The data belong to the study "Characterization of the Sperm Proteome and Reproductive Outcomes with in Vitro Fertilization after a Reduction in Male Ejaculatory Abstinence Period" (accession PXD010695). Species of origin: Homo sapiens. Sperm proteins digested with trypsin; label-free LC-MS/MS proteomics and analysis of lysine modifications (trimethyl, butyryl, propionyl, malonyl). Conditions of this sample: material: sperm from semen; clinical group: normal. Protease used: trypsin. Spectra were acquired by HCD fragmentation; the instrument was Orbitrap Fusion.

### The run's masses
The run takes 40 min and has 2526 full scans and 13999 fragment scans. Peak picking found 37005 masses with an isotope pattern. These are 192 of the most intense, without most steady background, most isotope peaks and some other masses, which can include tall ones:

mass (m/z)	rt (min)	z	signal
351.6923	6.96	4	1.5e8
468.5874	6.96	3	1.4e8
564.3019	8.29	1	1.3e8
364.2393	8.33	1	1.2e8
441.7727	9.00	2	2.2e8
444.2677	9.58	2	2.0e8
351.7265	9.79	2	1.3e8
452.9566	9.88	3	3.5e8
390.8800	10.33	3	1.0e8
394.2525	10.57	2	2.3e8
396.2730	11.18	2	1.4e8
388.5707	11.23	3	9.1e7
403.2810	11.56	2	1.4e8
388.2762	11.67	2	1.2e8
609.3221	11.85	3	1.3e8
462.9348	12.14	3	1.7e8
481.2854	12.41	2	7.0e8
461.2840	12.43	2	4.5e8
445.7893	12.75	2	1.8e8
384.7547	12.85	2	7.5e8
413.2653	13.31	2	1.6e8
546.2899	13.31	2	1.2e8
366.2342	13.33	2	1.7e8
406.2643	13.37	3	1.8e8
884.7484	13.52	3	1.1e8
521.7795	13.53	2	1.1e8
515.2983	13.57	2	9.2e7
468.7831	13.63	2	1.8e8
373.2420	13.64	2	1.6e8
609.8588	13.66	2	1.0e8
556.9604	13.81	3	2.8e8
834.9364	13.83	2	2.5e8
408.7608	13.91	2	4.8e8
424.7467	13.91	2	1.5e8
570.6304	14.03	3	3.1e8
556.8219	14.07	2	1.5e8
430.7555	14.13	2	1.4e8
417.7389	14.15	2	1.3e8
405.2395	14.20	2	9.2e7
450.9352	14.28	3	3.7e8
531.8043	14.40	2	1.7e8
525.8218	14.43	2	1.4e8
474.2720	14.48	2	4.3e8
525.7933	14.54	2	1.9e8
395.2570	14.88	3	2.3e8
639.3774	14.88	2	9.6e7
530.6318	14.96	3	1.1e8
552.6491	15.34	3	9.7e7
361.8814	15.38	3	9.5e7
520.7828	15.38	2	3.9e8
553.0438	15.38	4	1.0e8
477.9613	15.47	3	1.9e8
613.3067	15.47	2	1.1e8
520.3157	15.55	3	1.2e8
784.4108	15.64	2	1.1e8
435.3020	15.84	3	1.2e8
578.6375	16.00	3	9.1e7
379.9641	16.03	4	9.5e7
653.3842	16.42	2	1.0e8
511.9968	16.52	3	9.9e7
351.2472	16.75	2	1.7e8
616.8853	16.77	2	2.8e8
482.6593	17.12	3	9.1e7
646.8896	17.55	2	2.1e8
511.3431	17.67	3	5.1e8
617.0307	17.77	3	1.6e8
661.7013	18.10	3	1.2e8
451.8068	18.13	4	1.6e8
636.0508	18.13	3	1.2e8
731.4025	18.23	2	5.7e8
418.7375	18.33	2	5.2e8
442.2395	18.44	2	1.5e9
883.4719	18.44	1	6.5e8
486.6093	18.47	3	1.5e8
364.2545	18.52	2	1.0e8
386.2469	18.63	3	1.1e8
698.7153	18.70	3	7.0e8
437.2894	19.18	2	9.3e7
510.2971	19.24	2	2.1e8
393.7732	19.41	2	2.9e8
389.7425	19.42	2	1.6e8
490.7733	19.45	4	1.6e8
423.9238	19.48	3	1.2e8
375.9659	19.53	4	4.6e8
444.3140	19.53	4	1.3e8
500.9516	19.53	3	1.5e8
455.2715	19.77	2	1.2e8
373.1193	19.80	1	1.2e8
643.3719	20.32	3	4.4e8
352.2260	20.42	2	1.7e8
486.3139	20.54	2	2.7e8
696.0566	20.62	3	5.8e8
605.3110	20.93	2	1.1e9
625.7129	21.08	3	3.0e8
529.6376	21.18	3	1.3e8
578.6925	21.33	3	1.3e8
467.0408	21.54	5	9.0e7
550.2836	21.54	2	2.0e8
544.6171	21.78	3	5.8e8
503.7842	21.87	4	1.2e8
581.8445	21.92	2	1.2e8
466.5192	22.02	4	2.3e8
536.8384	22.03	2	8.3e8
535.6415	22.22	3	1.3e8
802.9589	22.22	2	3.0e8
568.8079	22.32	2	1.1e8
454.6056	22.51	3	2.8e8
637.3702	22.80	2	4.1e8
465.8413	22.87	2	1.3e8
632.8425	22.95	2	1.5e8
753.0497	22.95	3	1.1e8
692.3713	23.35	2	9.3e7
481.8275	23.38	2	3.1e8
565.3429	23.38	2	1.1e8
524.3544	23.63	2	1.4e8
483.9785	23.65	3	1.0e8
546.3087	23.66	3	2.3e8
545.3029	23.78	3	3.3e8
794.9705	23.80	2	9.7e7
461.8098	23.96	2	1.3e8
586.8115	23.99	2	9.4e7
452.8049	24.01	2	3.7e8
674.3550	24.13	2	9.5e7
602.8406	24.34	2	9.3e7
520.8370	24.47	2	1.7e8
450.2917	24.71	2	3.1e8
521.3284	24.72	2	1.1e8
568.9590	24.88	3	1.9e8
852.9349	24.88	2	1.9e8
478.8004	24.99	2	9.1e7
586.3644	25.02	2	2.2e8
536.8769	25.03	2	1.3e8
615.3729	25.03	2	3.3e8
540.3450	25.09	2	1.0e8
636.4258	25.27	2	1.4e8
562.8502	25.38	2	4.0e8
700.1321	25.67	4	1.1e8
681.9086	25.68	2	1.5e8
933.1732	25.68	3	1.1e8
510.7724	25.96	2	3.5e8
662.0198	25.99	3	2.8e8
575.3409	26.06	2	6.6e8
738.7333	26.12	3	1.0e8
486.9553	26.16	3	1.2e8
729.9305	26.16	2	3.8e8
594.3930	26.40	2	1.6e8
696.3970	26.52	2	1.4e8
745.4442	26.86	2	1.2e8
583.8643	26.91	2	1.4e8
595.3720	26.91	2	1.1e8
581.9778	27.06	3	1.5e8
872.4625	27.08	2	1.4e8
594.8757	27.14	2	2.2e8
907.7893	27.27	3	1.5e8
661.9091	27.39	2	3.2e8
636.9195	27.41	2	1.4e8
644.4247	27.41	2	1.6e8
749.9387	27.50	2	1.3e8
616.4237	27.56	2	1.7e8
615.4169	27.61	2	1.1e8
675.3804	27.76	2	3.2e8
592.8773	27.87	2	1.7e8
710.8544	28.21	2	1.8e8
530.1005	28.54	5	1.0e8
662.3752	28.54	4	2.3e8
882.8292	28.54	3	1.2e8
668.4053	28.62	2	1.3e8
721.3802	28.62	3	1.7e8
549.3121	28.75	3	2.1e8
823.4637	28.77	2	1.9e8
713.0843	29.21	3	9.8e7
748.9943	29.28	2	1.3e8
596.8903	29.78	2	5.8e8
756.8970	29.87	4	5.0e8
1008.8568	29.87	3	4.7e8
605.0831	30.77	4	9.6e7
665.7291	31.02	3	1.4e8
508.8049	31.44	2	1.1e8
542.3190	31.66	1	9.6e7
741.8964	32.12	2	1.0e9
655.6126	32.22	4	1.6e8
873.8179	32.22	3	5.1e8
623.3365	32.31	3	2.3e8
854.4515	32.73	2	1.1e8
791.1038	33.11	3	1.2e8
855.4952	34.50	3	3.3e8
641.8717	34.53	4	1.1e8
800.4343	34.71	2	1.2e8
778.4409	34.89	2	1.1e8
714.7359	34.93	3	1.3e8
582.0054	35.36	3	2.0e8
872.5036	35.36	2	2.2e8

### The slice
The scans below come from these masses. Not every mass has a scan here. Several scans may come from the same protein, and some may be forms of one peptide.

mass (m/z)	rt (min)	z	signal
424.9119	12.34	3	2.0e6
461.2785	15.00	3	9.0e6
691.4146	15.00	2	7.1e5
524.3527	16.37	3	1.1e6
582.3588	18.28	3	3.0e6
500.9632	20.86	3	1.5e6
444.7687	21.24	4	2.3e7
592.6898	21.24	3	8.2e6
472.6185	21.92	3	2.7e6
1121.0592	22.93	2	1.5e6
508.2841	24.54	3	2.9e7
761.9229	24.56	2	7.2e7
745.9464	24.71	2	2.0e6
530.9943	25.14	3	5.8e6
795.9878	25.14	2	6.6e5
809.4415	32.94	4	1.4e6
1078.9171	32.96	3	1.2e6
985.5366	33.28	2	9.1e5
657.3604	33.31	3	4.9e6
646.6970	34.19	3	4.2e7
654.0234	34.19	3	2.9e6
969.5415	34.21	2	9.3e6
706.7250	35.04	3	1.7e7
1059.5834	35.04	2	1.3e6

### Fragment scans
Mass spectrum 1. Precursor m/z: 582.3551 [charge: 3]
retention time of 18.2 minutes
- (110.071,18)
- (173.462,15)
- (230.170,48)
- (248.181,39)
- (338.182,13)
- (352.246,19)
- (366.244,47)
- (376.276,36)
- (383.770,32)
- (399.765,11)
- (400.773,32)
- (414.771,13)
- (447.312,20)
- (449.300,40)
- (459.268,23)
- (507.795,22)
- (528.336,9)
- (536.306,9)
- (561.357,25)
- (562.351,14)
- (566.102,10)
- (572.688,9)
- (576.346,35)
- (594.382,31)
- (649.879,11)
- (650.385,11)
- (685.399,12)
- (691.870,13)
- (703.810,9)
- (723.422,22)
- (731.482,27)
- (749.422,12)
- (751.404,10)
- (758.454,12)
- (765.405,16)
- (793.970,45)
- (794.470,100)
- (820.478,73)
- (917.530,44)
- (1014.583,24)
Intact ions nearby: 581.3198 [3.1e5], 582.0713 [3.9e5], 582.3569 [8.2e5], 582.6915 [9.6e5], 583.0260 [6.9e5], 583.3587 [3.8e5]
Peak labels: 376.276 is y1, 447.312 is y2, 594.382 is y3, 723.422 is y4, 820.478 is y5, 917.530 is y6, 459.268 is y6++, 1014.583 is y7, 507.795 is y7++, 731.482 is b3, 366.244 is b3++, 414.771 is b4++, 576.346 is b7++, 649.879 is b8++, 685.399 is b9++, 230.170 is cleaved tag, 650.385 is b8++ isotope
Sequence: [+229.1629]-GK[+229.1629]SPPPEFAK[+229.1629]
Confidence: 99%
Other candidates: nothing close
From: Importin subunit alpha-5 (KPNA1, P52294)

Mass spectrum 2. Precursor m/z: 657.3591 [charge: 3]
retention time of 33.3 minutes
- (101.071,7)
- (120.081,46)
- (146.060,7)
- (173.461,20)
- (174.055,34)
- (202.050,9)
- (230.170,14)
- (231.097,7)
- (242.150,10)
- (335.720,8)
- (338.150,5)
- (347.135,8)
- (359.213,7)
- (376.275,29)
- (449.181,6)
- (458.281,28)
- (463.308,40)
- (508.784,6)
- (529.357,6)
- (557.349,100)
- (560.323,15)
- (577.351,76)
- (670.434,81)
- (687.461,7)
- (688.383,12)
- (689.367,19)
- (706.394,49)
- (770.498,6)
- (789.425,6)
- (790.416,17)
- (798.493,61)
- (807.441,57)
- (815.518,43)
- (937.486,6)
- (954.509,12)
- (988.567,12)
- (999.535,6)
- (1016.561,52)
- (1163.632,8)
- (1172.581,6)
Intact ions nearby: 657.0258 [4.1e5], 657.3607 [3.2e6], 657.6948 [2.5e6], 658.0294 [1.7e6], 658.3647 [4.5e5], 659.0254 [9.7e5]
Peak labels: 376.275 is y1, 463.308 is y2, 577.351 is y3, 706.394 is y4, 807.441 is y5, 954.509 is y6, 1172.581 is y7, 359.213 is b1, 458.281 is b2, 557.349 is b3, 670.434 is b4, 798.493 is b5, 1016.561 is b6, 1163.632 is b7, 560.323 is y3-NH3, 688.383 is y4-H2O, 689.367 is y4-NH3, 789.425 is y5-H2O, 790.416 is y5-NH3, 937.486 is y6-NH3, 999.535 is b6-NH3, 529.357 is a3, 770.498 is a5, 988.567 is a6, 231.097 is int(TE), 242.150 is int(LQ), 347.135 is int(QW[+31.9898]), 101.071 is Q immonium, 120.081 is F immonium, 230.170 is cleaved tag
Sequence: [+229.1629]-EVVLQW[+31.9898]FTENSK[+229.1629]
Confidence: 90%
Other candidates: nothing close
From: Aminopeptidase N (ANPEP, P15144)

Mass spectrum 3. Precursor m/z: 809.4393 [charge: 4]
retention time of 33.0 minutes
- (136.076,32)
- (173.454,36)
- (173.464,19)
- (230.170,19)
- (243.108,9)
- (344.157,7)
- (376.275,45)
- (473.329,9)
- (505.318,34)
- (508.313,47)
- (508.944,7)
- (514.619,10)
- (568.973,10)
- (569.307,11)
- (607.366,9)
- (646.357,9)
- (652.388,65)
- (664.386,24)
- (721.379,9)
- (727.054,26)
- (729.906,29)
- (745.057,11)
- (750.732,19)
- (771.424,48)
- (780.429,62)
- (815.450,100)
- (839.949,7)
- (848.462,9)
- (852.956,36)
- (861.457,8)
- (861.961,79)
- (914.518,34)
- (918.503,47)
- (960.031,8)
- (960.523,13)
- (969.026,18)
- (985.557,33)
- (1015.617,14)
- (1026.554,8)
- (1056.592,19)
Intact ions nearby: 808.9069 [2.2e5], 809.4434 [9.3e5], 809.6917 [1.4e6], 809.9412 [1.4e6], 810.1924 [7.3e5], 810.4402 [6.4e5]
Peak labels: 376.275 is y1, 505.318 is y2, 652.388 is y3, 815.450 is y4, 914.518 is y5, 985.557 is y6, 1056.592 is y7, 1015.617 is b5, 508.313 is b5++, 607.366 is b7++, 664.386 is b8++, 729.906 is b9++, 780.429 is b10++, 861.961 is b11++, 918.503 is b12++, 969.026 is b13++, 771.424 is b10-H2O++, 852.956 is b11-H2O++, 243.108 is int(NQ), 344.157 is int(TNQ), 136.076 is Y immonium, 230.170 is cleaved tag
Sequence: [+229.1629]-AK[+229.1629]ELDPTNMTYITNQAAVYFEK[+229.1629]
Confidence: 99%
Other candidates: nothing close
From: Stress-induced-phosphoprotein 1 (STIP1, P31948)

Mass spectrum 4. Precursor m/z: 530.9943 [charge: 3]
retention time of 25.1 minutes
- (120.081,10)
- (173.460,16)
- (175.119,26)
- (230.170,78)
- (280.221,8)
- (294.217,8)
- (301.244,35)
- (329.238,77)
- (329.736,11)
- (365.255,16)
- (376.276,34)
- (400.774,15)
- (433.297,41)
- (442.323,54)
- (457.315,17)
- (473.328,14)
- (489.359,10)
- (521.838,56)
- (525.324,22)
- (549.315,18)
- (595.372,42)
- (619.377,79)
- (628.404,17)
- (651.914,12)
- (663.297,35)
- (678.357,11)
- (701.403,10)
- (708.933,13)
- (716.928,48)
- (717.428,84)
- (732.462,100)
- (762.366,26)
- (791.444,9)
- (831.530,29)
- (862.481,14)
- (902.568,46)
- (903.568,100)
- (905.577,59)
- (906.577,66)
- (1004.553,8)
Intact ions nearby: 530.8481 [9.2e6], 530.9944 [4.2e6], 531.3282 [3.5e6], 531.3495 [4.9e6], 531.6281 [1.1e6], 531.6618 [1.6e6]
Peak labels: 175.119 is y1, 549.315 is y4, 678.357 is y5, 791.444 is y6, 862.481 is y7, 1004.553 is y9, 294.217 is b1++, 329.736 is b2++, 365.255 is b3++, 400.774 is b4++, 457.315 is b5++, 521.838 is b6++, 595.372 is b7++, 651.914 is b8++, 708.933 is b9++, 525.324 is precursor-NH3+++, 120.081 is F immonium, 230.170 is cleaved tag
Sequence: [+229.1629]-K[+229.1629]AAALEFLNR
Confidence: 99%
Other candidates: nothing close
From: Stress-induced-phosphoprotein 1 (STIP1, P31948)

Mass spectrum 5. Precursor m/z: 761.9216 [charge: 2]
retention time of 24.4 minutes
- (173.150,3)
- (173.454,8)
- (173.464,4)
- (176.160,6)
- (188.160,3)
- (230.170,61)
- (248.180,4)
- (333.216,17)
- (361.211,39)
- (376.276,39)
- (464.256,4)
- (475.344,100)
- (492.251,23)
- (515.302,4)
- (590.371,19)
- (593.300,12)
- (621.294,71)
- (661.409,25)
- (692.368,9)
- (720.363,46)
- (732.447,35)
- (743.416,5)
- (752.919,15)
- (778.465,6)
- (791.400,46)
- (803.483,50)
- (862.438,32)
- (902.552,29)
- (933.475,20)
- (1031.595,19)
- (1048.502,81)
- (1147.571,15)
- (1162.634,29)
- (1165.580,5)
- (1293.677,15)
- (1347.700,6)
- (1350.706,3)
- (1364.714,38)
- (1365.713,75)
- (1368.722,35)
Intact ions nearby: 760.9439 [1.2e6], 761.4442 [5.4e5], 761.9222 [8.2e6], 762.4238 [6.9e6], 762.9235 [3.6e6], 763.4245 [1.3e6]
Peak labels: 376.276 is y1, 475.344 is y2, 590.371 is y3, 661.409 is y4, 732.447 is y5, 803.483 is y6, 902.552 is y7, 1031.595 is y8, 1162.634 is y9, 361.211 is b1, 492.251 is b2, 621.294 is b3, 720.363 is b4, 791.400 is b5, 862.438 is b6, 933.475 is b7, 1048.502 is b8, 1147.571 is b9, 333.216 is a1, 464.256 is a2, 593.300 is a3, 692.368 is a4, 752.919 is precursor-H2O++, 230.170 is cleaved tag
Sequence: [+229.1629]-MMEVAAADVK[+229.1629]
Confidence: 99%
Other candidates: nothing close
From: Cytosolic non-specific dipeptidase (CNDP2, Q96KP4)

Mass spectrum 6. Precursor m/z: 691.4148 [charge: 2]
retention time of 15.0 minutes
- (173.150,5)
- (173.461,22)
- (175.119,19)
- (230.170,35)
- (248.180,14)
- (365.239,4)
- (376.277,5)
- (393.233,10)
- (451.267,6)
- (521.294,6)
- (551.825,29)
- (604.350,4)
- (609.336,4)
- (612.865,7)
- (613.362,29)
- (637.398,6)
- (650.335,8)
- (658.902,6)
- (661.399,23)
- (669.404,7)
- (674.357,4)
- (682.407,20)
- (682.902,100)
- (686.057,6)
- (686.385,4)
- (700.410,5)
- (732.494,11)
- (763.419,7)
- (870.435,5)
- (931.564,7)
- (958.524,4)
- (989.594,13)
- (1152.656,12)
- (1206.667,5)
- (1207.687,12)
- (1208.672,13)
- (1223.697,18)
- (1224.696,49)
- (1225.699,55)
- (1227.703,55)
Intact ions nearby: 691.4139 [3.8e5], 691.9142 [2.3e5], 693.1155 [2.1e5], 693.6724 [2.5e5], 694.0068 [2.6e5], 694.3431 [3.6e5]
Peak labels: 175.119 is y1, 732.494 is y4, 989.594 is y6, 393.233 is b1, 521.294 is b2, 650.335 is b3, 763.419 is b4, 365.239 is a1, 682.407 is precursor-H2O++, 682.902 is precursor-NH3++, 230.170 is cleaved tag
Sequence: [+229.1629]-YQEISK[+229.1629]R
Confidence: 99%
Other candidates: nothing close
From: NADH dehydrogenase [ubiquinone] 1 alpha subcomplex subunit 7 (NDUFA7, O95182)

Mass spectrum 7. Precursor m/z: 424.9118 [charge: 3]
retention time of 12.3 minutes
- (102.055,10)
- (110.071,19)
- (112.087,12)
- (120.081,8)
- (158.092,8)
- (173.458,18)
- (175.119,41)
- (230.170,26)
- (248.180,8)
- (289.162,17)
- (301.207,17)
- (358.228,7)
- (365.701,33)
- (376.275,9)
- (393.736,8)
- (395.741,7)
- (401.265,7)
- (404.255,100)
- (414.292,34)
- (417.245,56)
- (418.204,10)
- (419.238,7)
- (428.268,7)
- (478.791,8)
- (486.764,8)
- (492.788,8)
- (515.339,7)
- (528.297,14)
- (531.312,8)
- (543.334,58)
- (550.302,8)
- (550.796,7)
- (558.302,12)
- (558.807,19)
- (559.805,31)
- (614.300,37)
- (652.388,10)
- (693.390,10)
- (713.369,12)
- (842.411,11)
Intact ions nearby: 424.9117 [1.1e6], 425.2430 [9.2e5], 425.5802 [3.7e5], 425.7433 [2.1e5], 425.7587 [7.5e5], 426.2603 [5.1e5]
Peak labels: 175.119 is y1, 289.162 is y2, 418.204 is y3, 365.701 is y6++, 486.764 is y8++, 301.207 is b1, 414.292 is b2, 543.334 is b3, 428.268 is b6++, 492.788 is b7++, 158.092 is y1-NH3, 614.300 is y5-NH3, 713.369 is y6-NH3, 842.411 is y7-NH3, 515.339 is a3, 419.238 is precursor-NH3+++, 102.055 is E immonium, 112.087 is R-NH3 immonium, 230.170 is cleaved tag
Sequence: [+229.1629]-AIEVGRENR
Confidence: 99%
Other candidates: nothing close
From: Stress-induced-phosphoprotein 1 (STIP1, P31948)

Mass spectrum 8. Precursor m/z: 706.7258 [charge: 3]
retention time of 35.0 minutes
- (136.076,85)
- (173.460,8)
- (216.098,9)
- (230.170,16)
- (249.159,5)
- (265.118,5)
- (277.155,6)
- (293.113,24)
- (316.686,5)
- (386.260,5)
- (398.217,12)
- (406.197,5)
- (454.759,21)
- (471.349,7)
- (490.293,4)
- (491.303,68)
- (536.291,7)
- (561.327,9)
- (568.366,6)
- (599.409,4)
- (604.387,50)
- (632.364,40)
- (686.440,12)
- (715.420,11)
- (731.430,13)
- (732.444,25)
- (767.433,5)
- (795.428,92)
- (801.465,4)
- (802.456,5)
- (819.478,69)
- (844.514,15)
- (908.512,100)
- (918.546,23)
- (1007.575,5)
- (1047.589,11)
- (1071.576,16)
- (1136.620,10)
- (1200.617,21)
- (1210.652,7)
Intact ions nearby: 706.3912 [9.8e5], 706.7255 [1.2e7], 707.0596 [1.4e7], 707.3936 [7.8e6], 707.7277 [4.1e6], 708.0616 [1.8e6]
Peak labels: 491.303 is y2, 604.387 is y3, 732.444 is y4, 819.478 is y5, 918.546 is y6, 1047.589 is y7, 1210.652 is y8, 490.293 is b2, 561.327 is b3, 632.364 is b4, 795.428 is b5, 908.512 is b6, 1071.576 is b7, 1200.617 is b8, 715.420 is y4-NH3, 801.465 is y5-H2O, 802.456 is y5-NH3, 568.366 is b4-CH4SO, 731.430 is b5-CH4SO, 844.514 is b6-CH4SO, 1007.575 is b7-CH4SO, 1136.620 is b8-CH4SO, 767.433 is a5, 216.098 is int(SQ), 249.159 is int(YL-CO), 265.118 is int(YE-CO), 277.155 is int(YL), 293.113 is int(YE), 406.197 is int(LYE), 471.349 is int(LK[+229.1629]), 599.409 is int(QLK[+229.1629]), 686.440 is int(SQLK[+229.1629]), 136.076 is Y immonium, 230.170 is cleaved tag
Sequence: [+229.1629]-M[+15.9949]LAAYLYEVSQLK[+229.1629]D
Confidence: 99%
Other candidates: nothing close
From: Cytosolic non-specific dipeptidase (CNDP2, Q96KP4)

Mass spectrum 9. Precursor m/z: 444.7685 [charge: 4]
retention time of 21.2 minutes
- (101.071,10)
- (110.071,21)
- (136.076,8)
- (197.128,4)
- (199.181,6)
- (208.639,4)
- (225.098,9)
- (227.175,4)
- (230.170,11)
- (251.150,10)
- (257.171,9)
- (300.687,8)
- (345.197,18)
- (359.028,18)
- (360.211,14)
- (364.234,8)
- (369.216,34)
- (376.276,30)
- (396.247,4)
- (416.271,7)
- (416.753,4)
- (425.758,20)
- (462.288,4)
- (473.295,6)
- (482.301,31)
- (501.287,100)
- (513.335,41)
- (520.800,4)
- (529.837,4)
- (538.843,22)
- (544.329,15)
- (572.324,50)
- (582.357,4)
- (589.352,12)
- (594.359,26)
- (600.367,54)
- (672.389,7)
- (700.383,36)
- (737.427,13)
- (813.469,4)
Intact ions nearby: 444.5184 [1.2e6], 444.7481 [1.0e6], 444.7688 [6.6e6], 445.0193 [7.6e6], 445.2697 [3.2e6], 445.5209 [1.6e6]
Peak labels: 376.276 is y1, 513.335 is y2, 257.171 is y2++, 600.367 is y3, 300.687 is y3++, 737.427 is y4, 369.216 is y4++, 425.758 is y5++, 482.301 is y6++, 538.843 is y7++, 345.197 is b1, 501.287 is b3, 572.324 is b4, 700.383 is b5, 813.469 is b6, 582.357 is y3-H2O, 360.211 is y4-H2O++, 416.753 is y5-H2O++, 529.837 is y7-H2O++, 594.359 is y8-NH3++, 416.271 is a2, 473.295 is a3, 544.329 is a4, 672.389 is a5, 199.181 is int(IL-CO), 225.098 is int(HS), 227.175 is int(IL), 251.150 is int(LH), 364.234 is int(LLH), 101.071 is Q immonium, 110.071 is H immonium, 230.170 is cleaved tag
Sequence: [+229.1629]-DVGAQILLHSHK[+229.1629]
Confidence: 99%
Other candidates: nothing close
From: Cytosolic non-specific dipeptidase (CNDP2, Q96KP4)

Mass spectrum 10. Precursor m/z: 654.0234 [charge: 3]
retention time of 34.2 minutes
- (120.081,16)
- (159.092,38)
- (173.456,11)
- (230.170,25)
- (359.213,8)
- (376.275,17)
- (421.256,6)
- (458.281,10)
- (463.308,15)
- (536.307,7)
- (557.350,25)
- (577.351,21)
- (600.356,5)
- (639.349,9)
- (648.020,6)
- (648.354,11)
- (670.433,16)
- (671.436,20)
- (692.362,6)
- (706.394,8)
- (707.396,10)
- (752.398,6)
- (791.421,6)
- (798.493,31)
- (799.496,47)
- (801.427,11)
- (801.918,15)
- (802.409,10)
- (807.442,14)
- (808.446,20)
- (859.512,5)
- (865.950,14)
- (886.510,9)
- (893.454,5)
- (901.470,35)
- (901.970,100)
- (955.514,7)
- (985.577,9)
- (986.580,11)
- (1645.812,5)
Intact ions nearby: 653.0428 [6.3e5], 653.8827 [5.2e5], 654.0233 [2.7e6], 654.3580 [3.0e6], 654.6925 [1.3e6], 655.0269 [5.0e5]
Peak labels: -
Sequence: not identified

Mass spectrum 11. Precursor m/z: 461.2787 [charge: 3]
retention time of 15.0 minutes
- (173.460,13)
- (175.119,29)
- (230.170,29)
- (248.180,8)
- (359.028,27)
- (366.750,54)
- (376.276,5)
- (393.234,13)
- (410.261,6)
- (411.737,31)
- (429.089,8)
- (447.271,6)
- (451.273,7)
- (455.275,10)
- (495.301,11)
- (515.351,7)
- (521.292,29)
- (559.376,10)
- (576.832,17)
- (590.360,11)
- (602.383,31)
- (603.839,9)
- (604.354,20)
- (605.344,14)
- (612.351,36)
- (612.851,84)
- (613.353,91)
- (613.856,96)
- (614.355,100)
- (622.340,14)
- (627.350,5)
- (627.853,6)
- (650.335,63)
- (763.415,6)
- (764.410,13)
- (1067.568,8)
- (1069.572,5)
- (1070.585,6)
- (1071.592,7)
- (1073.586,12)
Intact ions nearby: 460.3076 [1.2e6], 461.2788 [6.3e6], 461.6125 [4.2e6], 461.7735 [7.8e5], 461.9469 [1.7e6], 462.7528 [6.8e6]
Same neutral mass as scan 6, in a different charge state and at about the same time. Shared peaks include scan 6's b1, b2, b3, b4 and y1.
Peak labels: 175.119 is y1, 366.750 is y4++, 495.301 is y6++, 393.234 is b1, 521.292 is b2, 650.335 is b3, 763.415 is b4, 604.354 is b6++, 515.351 is y2-NH3, 602.383 is y3-NH3, 622.340 is a3, 455.275 is precursor-H2O+++, 230.170 is cleaved tag
Sequence: [+229.1629]-YQEISK[+229.1629]R
Confidence: 98%
Other candidates: nothing close
From: NADH dehydrogenase [ubiquinone] 1 alpha subcomplex subunit 7 (NDUFA7, O95182)

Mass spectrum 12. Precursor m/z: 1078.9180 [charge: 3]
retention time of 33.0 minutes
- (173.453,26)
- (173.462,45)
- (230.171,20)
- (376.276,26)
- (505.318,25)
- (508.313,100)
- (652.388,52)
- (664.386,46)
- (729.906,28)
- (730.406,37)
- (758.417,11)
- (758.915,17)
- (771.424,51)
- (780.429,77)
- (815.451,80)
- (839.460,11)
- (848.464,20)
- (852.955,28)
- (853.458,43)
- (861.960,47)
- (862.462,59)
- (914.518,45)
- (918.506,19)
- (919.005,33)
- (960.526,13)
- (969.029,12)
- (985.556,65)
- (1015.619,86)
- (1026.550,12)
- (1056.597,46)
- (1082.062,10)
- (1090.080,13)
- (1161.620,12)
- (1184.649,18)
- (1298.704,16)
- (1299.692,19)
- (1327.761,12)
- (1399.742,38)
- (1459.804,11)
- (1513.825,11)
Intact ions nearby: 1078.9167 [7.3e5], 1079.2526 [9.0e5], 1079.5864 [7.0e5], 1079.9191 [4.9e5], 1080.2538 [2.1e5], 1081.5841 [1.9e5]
Same neutral mass as scan 3, at another charge and at about the same time. Recurring here: scan 3's b13++, y1, y2, y3, y4, y5, y6 and y7.
Peak labels: 376.276 is y1, 505.318 is y2, 652.388 is y3, 815.451 is y4, 914.518 is y5, 985.556 is y6, 1056.597 is y7, 1184.649 is y8, 1298.704 is y9, 1399.742 is y10, 1015.619 is b5, 508.313 is b5++, 1327.761 is b8, 664.386 is b8++, 729.906 is b9++, 780.429 is b10++, 861.960 is b11++, 918.506 is b12++, 969.029 is b13++, 1090.080 is b15++, 771.424 is b10-H2O++, 852.955 is b11-H2O++, 230.171 is cleaved tag, 730.406 is b9++ isotope, 853.458 is b11-H2O++ isotope, 862.462 is b11++ isotope, 919.005 is b12++ isotope
Sequence: [+229.1629]-AK[+229.1629]ELDPTNMTYITNQAAVYFEK[+229.1629]
Confidence: 99%
Other candidates: nothing close
From: Stress-induced-phosphoprotein 1 (STIP1, P31948)

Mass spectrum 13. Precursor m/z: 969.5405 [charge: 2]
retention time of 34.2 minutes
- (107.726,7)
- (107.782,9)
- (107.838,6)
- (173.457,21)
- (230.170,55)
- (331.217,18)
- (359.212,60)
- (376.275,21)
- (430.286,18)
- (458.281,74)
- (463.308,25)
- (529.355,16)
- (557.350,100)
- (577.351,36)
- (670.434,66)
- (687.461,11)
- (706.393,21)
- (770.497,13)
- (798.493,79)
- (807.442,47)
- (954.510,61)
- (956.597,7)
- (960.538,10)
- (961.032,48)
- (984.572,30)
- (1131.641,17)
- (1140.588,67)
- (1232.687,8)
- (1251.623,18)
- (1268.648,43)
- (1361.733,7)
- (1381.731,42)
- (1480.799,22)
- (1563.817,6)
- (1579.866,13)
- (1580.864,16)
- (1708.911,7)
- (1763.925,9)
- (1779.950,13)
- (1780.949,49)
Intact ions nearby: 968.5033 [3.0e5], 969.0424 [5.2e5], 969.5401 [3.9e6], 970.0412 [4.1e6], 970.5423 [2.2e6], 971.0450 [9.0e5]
Compared with scan 2, this peptide measures about 31.99 Da lighter. Shared peaks include that scan's b4, b5, y1, y2, y3, y4, y5 and y6. Moved by the same mass: that scan's b6 to 984.572, b7 to 1131.641, y7 to 1140.588.
Peak labels: 376.275 is y1, 463.308 is y2, 577.351 is y3, 706.393 is y4, 807.442 is y5, 954.510 is y6, 1140.588 is y7, 1268.648 is y8, 1381.731 is y9, 1480.799 is y10, 1579.866 is y11, 359.212 is b1, 458.281 is b2, 557.350 is b3, 670.434 is b4, 798.493 is b5, 984.572 is b6, 1131.641 is b7, 1232.687 is b8, 1361.733 is b9, 1251.623 is y8-NH3, 331.217 is a1, 430.286 is a2, 529.355 is a3, 770.497 is a5, 960.538 is precursor-H2O++, 961.032 is precursor-NH3++, 230.170 is cleaved tag, 1580.864 is y11 isotope
Sequence: [+229.1629]-EVVLQWFTENSK[+229.1629]
Confidence: 99%
Other candidates: nothing close
From: Aminopeptidase N (ANPEP, P15144)

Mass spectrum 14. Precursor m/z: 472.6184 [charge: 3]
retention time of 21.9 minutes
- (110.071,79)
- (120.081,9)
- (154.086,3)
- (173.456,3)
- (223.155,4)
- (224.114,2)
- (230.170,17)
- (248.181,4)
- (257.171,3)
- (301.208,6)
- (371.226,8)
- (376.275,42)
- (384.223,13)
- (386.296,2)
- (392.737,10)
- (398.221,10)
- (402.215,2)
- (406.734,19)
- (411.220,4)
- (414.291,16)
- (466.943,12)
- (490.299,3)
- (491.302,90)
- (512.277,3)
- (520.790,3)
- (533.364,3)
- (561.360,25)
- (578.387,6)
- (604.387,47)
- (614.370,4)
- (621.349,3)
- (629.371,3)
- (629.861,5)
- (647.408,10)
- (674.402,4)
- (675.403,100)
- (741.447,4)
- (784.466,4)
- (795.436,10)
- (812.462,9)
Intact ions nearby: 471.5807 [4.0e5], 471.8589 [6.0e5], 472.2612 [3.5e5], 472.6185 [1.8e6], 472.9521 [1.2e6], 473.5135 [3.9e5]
Peak labels: 376.275 is y1, 491.302 is y2, 604.387 is y3, 741.447 is y4, 371.226 is y4++, 301.208 is b1, 414.291 is b2, 561.360 is b3, 675.403 is b4, 812.462 is b5, 406.734 is b5++, 520.790 is b7++, 795.436 is b5-NH3, 398.221 is b5-NH3++, 512.277 is b7-NH3++, 386.296 is a2, 533.364 is a3, 647.408 is a4, 784.466 is a5, 466.943 is precursor-NH3+++, 110.071 is H immonium, 120.081 is F immonium, 230.170 is cleaved tag
Sequence: [+229.1629]-ALFNHIDK[+229.1629]
Confidence: 99%
Other candidates: nothing close
From: RNA polymerase II-associated protein 3 (RPAP3, Q9H6T3)

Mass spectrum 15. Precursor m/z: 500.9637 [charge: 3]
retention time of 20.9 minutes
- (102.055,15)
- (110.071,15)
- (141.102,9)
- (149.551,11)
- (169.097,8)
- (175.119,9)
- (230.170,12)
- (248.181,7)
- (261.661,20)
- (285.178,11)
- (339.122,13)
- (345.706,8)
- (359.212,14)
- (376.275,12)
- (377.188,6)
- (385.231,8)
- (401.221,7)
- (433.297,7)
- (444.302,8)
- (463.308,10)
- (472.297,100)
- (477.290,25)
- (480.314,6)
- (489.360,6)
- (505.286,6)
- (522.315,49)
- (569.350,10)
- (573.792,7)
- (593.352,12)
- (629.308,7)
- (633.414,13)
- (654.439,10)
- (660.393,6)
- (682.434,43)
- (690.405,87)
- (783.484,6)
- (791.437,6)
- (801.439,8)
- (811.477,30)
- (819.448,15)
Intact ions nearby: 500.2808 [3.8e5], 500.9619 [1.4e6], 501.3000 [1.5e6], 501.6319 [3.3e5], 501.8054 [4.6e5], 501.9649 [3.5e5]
Peak labels: 175.119 is y1, 522.315 is y4, 261.661 is y4++, 593.352 is y5, 690.405 is y6, 345.706 is y6++, 819.448 is y7, 359.212 is b1, 472.297 is b2, 569.350 is b3, 682.434 is b4, 811.477 is b5, 505.286 is y4-NH3, 801.439 is y7-H2O, 401.221 is y7-H2O++, 444.302 is a2, 654.439 is a4, 783.484 is a5, 141.102 is int(PA-CO), 169.097 is int(PA), 102.055 is E immonium, 110.071 is H immonium, 230.170 is cleaved tag
Sequence: [+229.1629]-EIPIEPAPHLR
Confidence: 99%
Other candidates: nothing close
From: E3 ubiquitin-protein ligase Midline-1 (MID1, O15344)

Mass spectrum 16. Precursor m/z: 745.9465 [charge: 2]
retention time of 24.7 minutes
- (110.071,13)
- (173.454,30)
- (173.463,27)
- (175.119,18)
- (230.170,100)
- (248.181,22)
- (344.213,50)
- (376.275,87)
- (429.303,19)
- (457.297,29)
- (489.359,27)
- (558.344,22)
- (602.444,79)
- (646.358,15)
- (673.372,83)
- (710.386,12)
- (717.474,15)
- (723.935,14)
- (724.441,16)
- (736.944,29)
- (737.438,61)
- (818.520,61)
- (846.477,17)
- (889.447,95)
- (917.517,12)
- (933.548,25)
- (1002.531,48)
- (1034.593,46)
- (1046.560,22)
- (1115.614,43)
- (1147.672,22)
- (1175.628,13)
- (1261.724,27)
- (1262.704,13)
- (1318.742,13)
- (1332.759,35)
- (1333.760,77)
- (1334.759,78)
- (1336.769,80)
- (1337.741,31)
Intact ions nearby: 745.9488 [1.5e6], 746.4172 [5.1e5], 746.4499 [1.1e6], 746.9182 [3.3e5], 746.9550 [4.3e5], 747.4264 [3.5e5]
Peak labels: 376.275 is y1, 489.359 is y2, 602.444 is y3, 717.474 is y4, 818.520 is y5, 933.548 is y6, 1034.593 is y7, 1147.672 is y8, 344.213 is b1, 457.297 is b2, 558.344 is b3, 673.372 is b4, 889.447 is b6, 1002.531 is b7, 1115.614 is b8, 429.303 is a2, 736.944 is precursor-H2O++, 737.438 is precursor-NH3++, 230.170 is cleaved tag
Sequence: [+229.1629]-NLTDTDLIK[+229.1629]
Confidence: 99%
Other candidates: nothing close
From: LYR motif-containing protein 1 (LYRM1, O43325)

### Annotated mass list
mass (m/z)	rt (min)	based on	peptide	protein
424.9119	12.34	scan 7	[+229.1629]-AIEVGRENR	STIP1
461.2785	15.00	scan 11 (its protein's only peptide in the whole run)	[+229.1629]-YQEISK[+229.1629]R	NDUFA7 (rests on one peptide)
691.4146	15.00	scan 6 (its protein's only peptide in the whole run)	[+229.1629]-YQEISK[+229.1629]R	NDUFA7 (rests on one peptide)
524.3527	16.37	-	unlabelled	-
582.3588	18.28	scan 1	[+229.1629]-GK[+229.1629]SPPPEFAK[+229.1629]	KPNA1
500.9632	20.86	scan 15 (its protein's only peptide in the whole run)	[+229.1629]-EIPIEPAPHLR	MID1 (rests on one peptide)
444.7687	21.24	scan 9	[+229.1629]-DVGAQILLHSHK[+229.1629]	CNDP2
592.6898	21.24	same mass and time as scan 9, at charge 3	[+229.1629]-DVGAQILLHSHK[+229.1629]	CNDP2
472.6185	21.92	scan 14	[+229.1629]-ALFNHIDK[+229.1629]	RPAP3
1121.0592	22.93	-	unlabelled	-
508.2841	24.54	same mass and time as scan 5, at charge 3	[+229.1629]-MMEVAAADVK[+229.1629]	CNDP2
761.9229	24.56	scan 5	[+229.1629]-MMEVAAADVK[+229.1629]	CNDP2
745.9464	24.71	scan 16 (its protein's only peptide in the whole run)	[+229.1629]-NLTDTDLIK[+229.1629]	LYRM1 (rests on one peptide)
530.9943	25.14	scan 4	[+229.1629]-K[+229.1629]AAALEFLNR	STIP1
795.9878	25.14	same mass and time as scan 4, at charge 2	[+229.1629]-K[+229.1629]AAALEFLNR	STIP1
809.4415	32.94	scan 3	[+229.1629]-AK[+229.1629]ELDPTNMTYITNQAAVYFEK[+229.1629]	STIP1
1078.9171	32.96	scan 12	[+229.1629]-AK[+229.1629]ELDPTNMTYITNQAAVYFEK[+229.1629]	STIP1
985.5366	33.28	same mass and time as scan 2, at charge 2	[+229.1629]-EVVLQW[+31.9898]FTENSK[+229.1629]	ANPEP
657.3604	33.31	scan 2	[+229.1629]-EVVLQW[+31.9898]FTENSK[+229.1629]	ANPEP
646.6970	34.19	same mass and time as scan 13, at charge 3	[+229.1629]-EVVLQWFTENSK[+229.1629]	ANPEP
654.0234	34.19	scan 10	unlabelled	-
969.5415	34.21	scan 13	[+229.1629]-EVVLQWFTENSK[+229.1629]	ANPEP
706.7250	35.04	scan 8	[+229.1629]-M[+15.9949]LAAYLYEVSQLK[+229.1629]D	CNDP2
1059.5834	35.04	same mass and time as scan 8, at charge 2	[+229.1629]-M[+15.9949]LAAYLYEVSQLK[+229.1629]D	CNDP2

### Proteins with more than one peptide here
- Scans 3, 4, 7 and 12: 3 peptides of Stress-induced-phosphoprotein 1 (STIP1, P31948). These scans cover residues 78-87, 251-272 and 285-293 of its 543 residues.
- Scans 5, 8 and 9: 3 peptides of Cytosolic non-specific dipeptidase (CNDP2, Q96KP4). These scans cover residues 44-53, 290-301 and 462-475 of its 475 residues.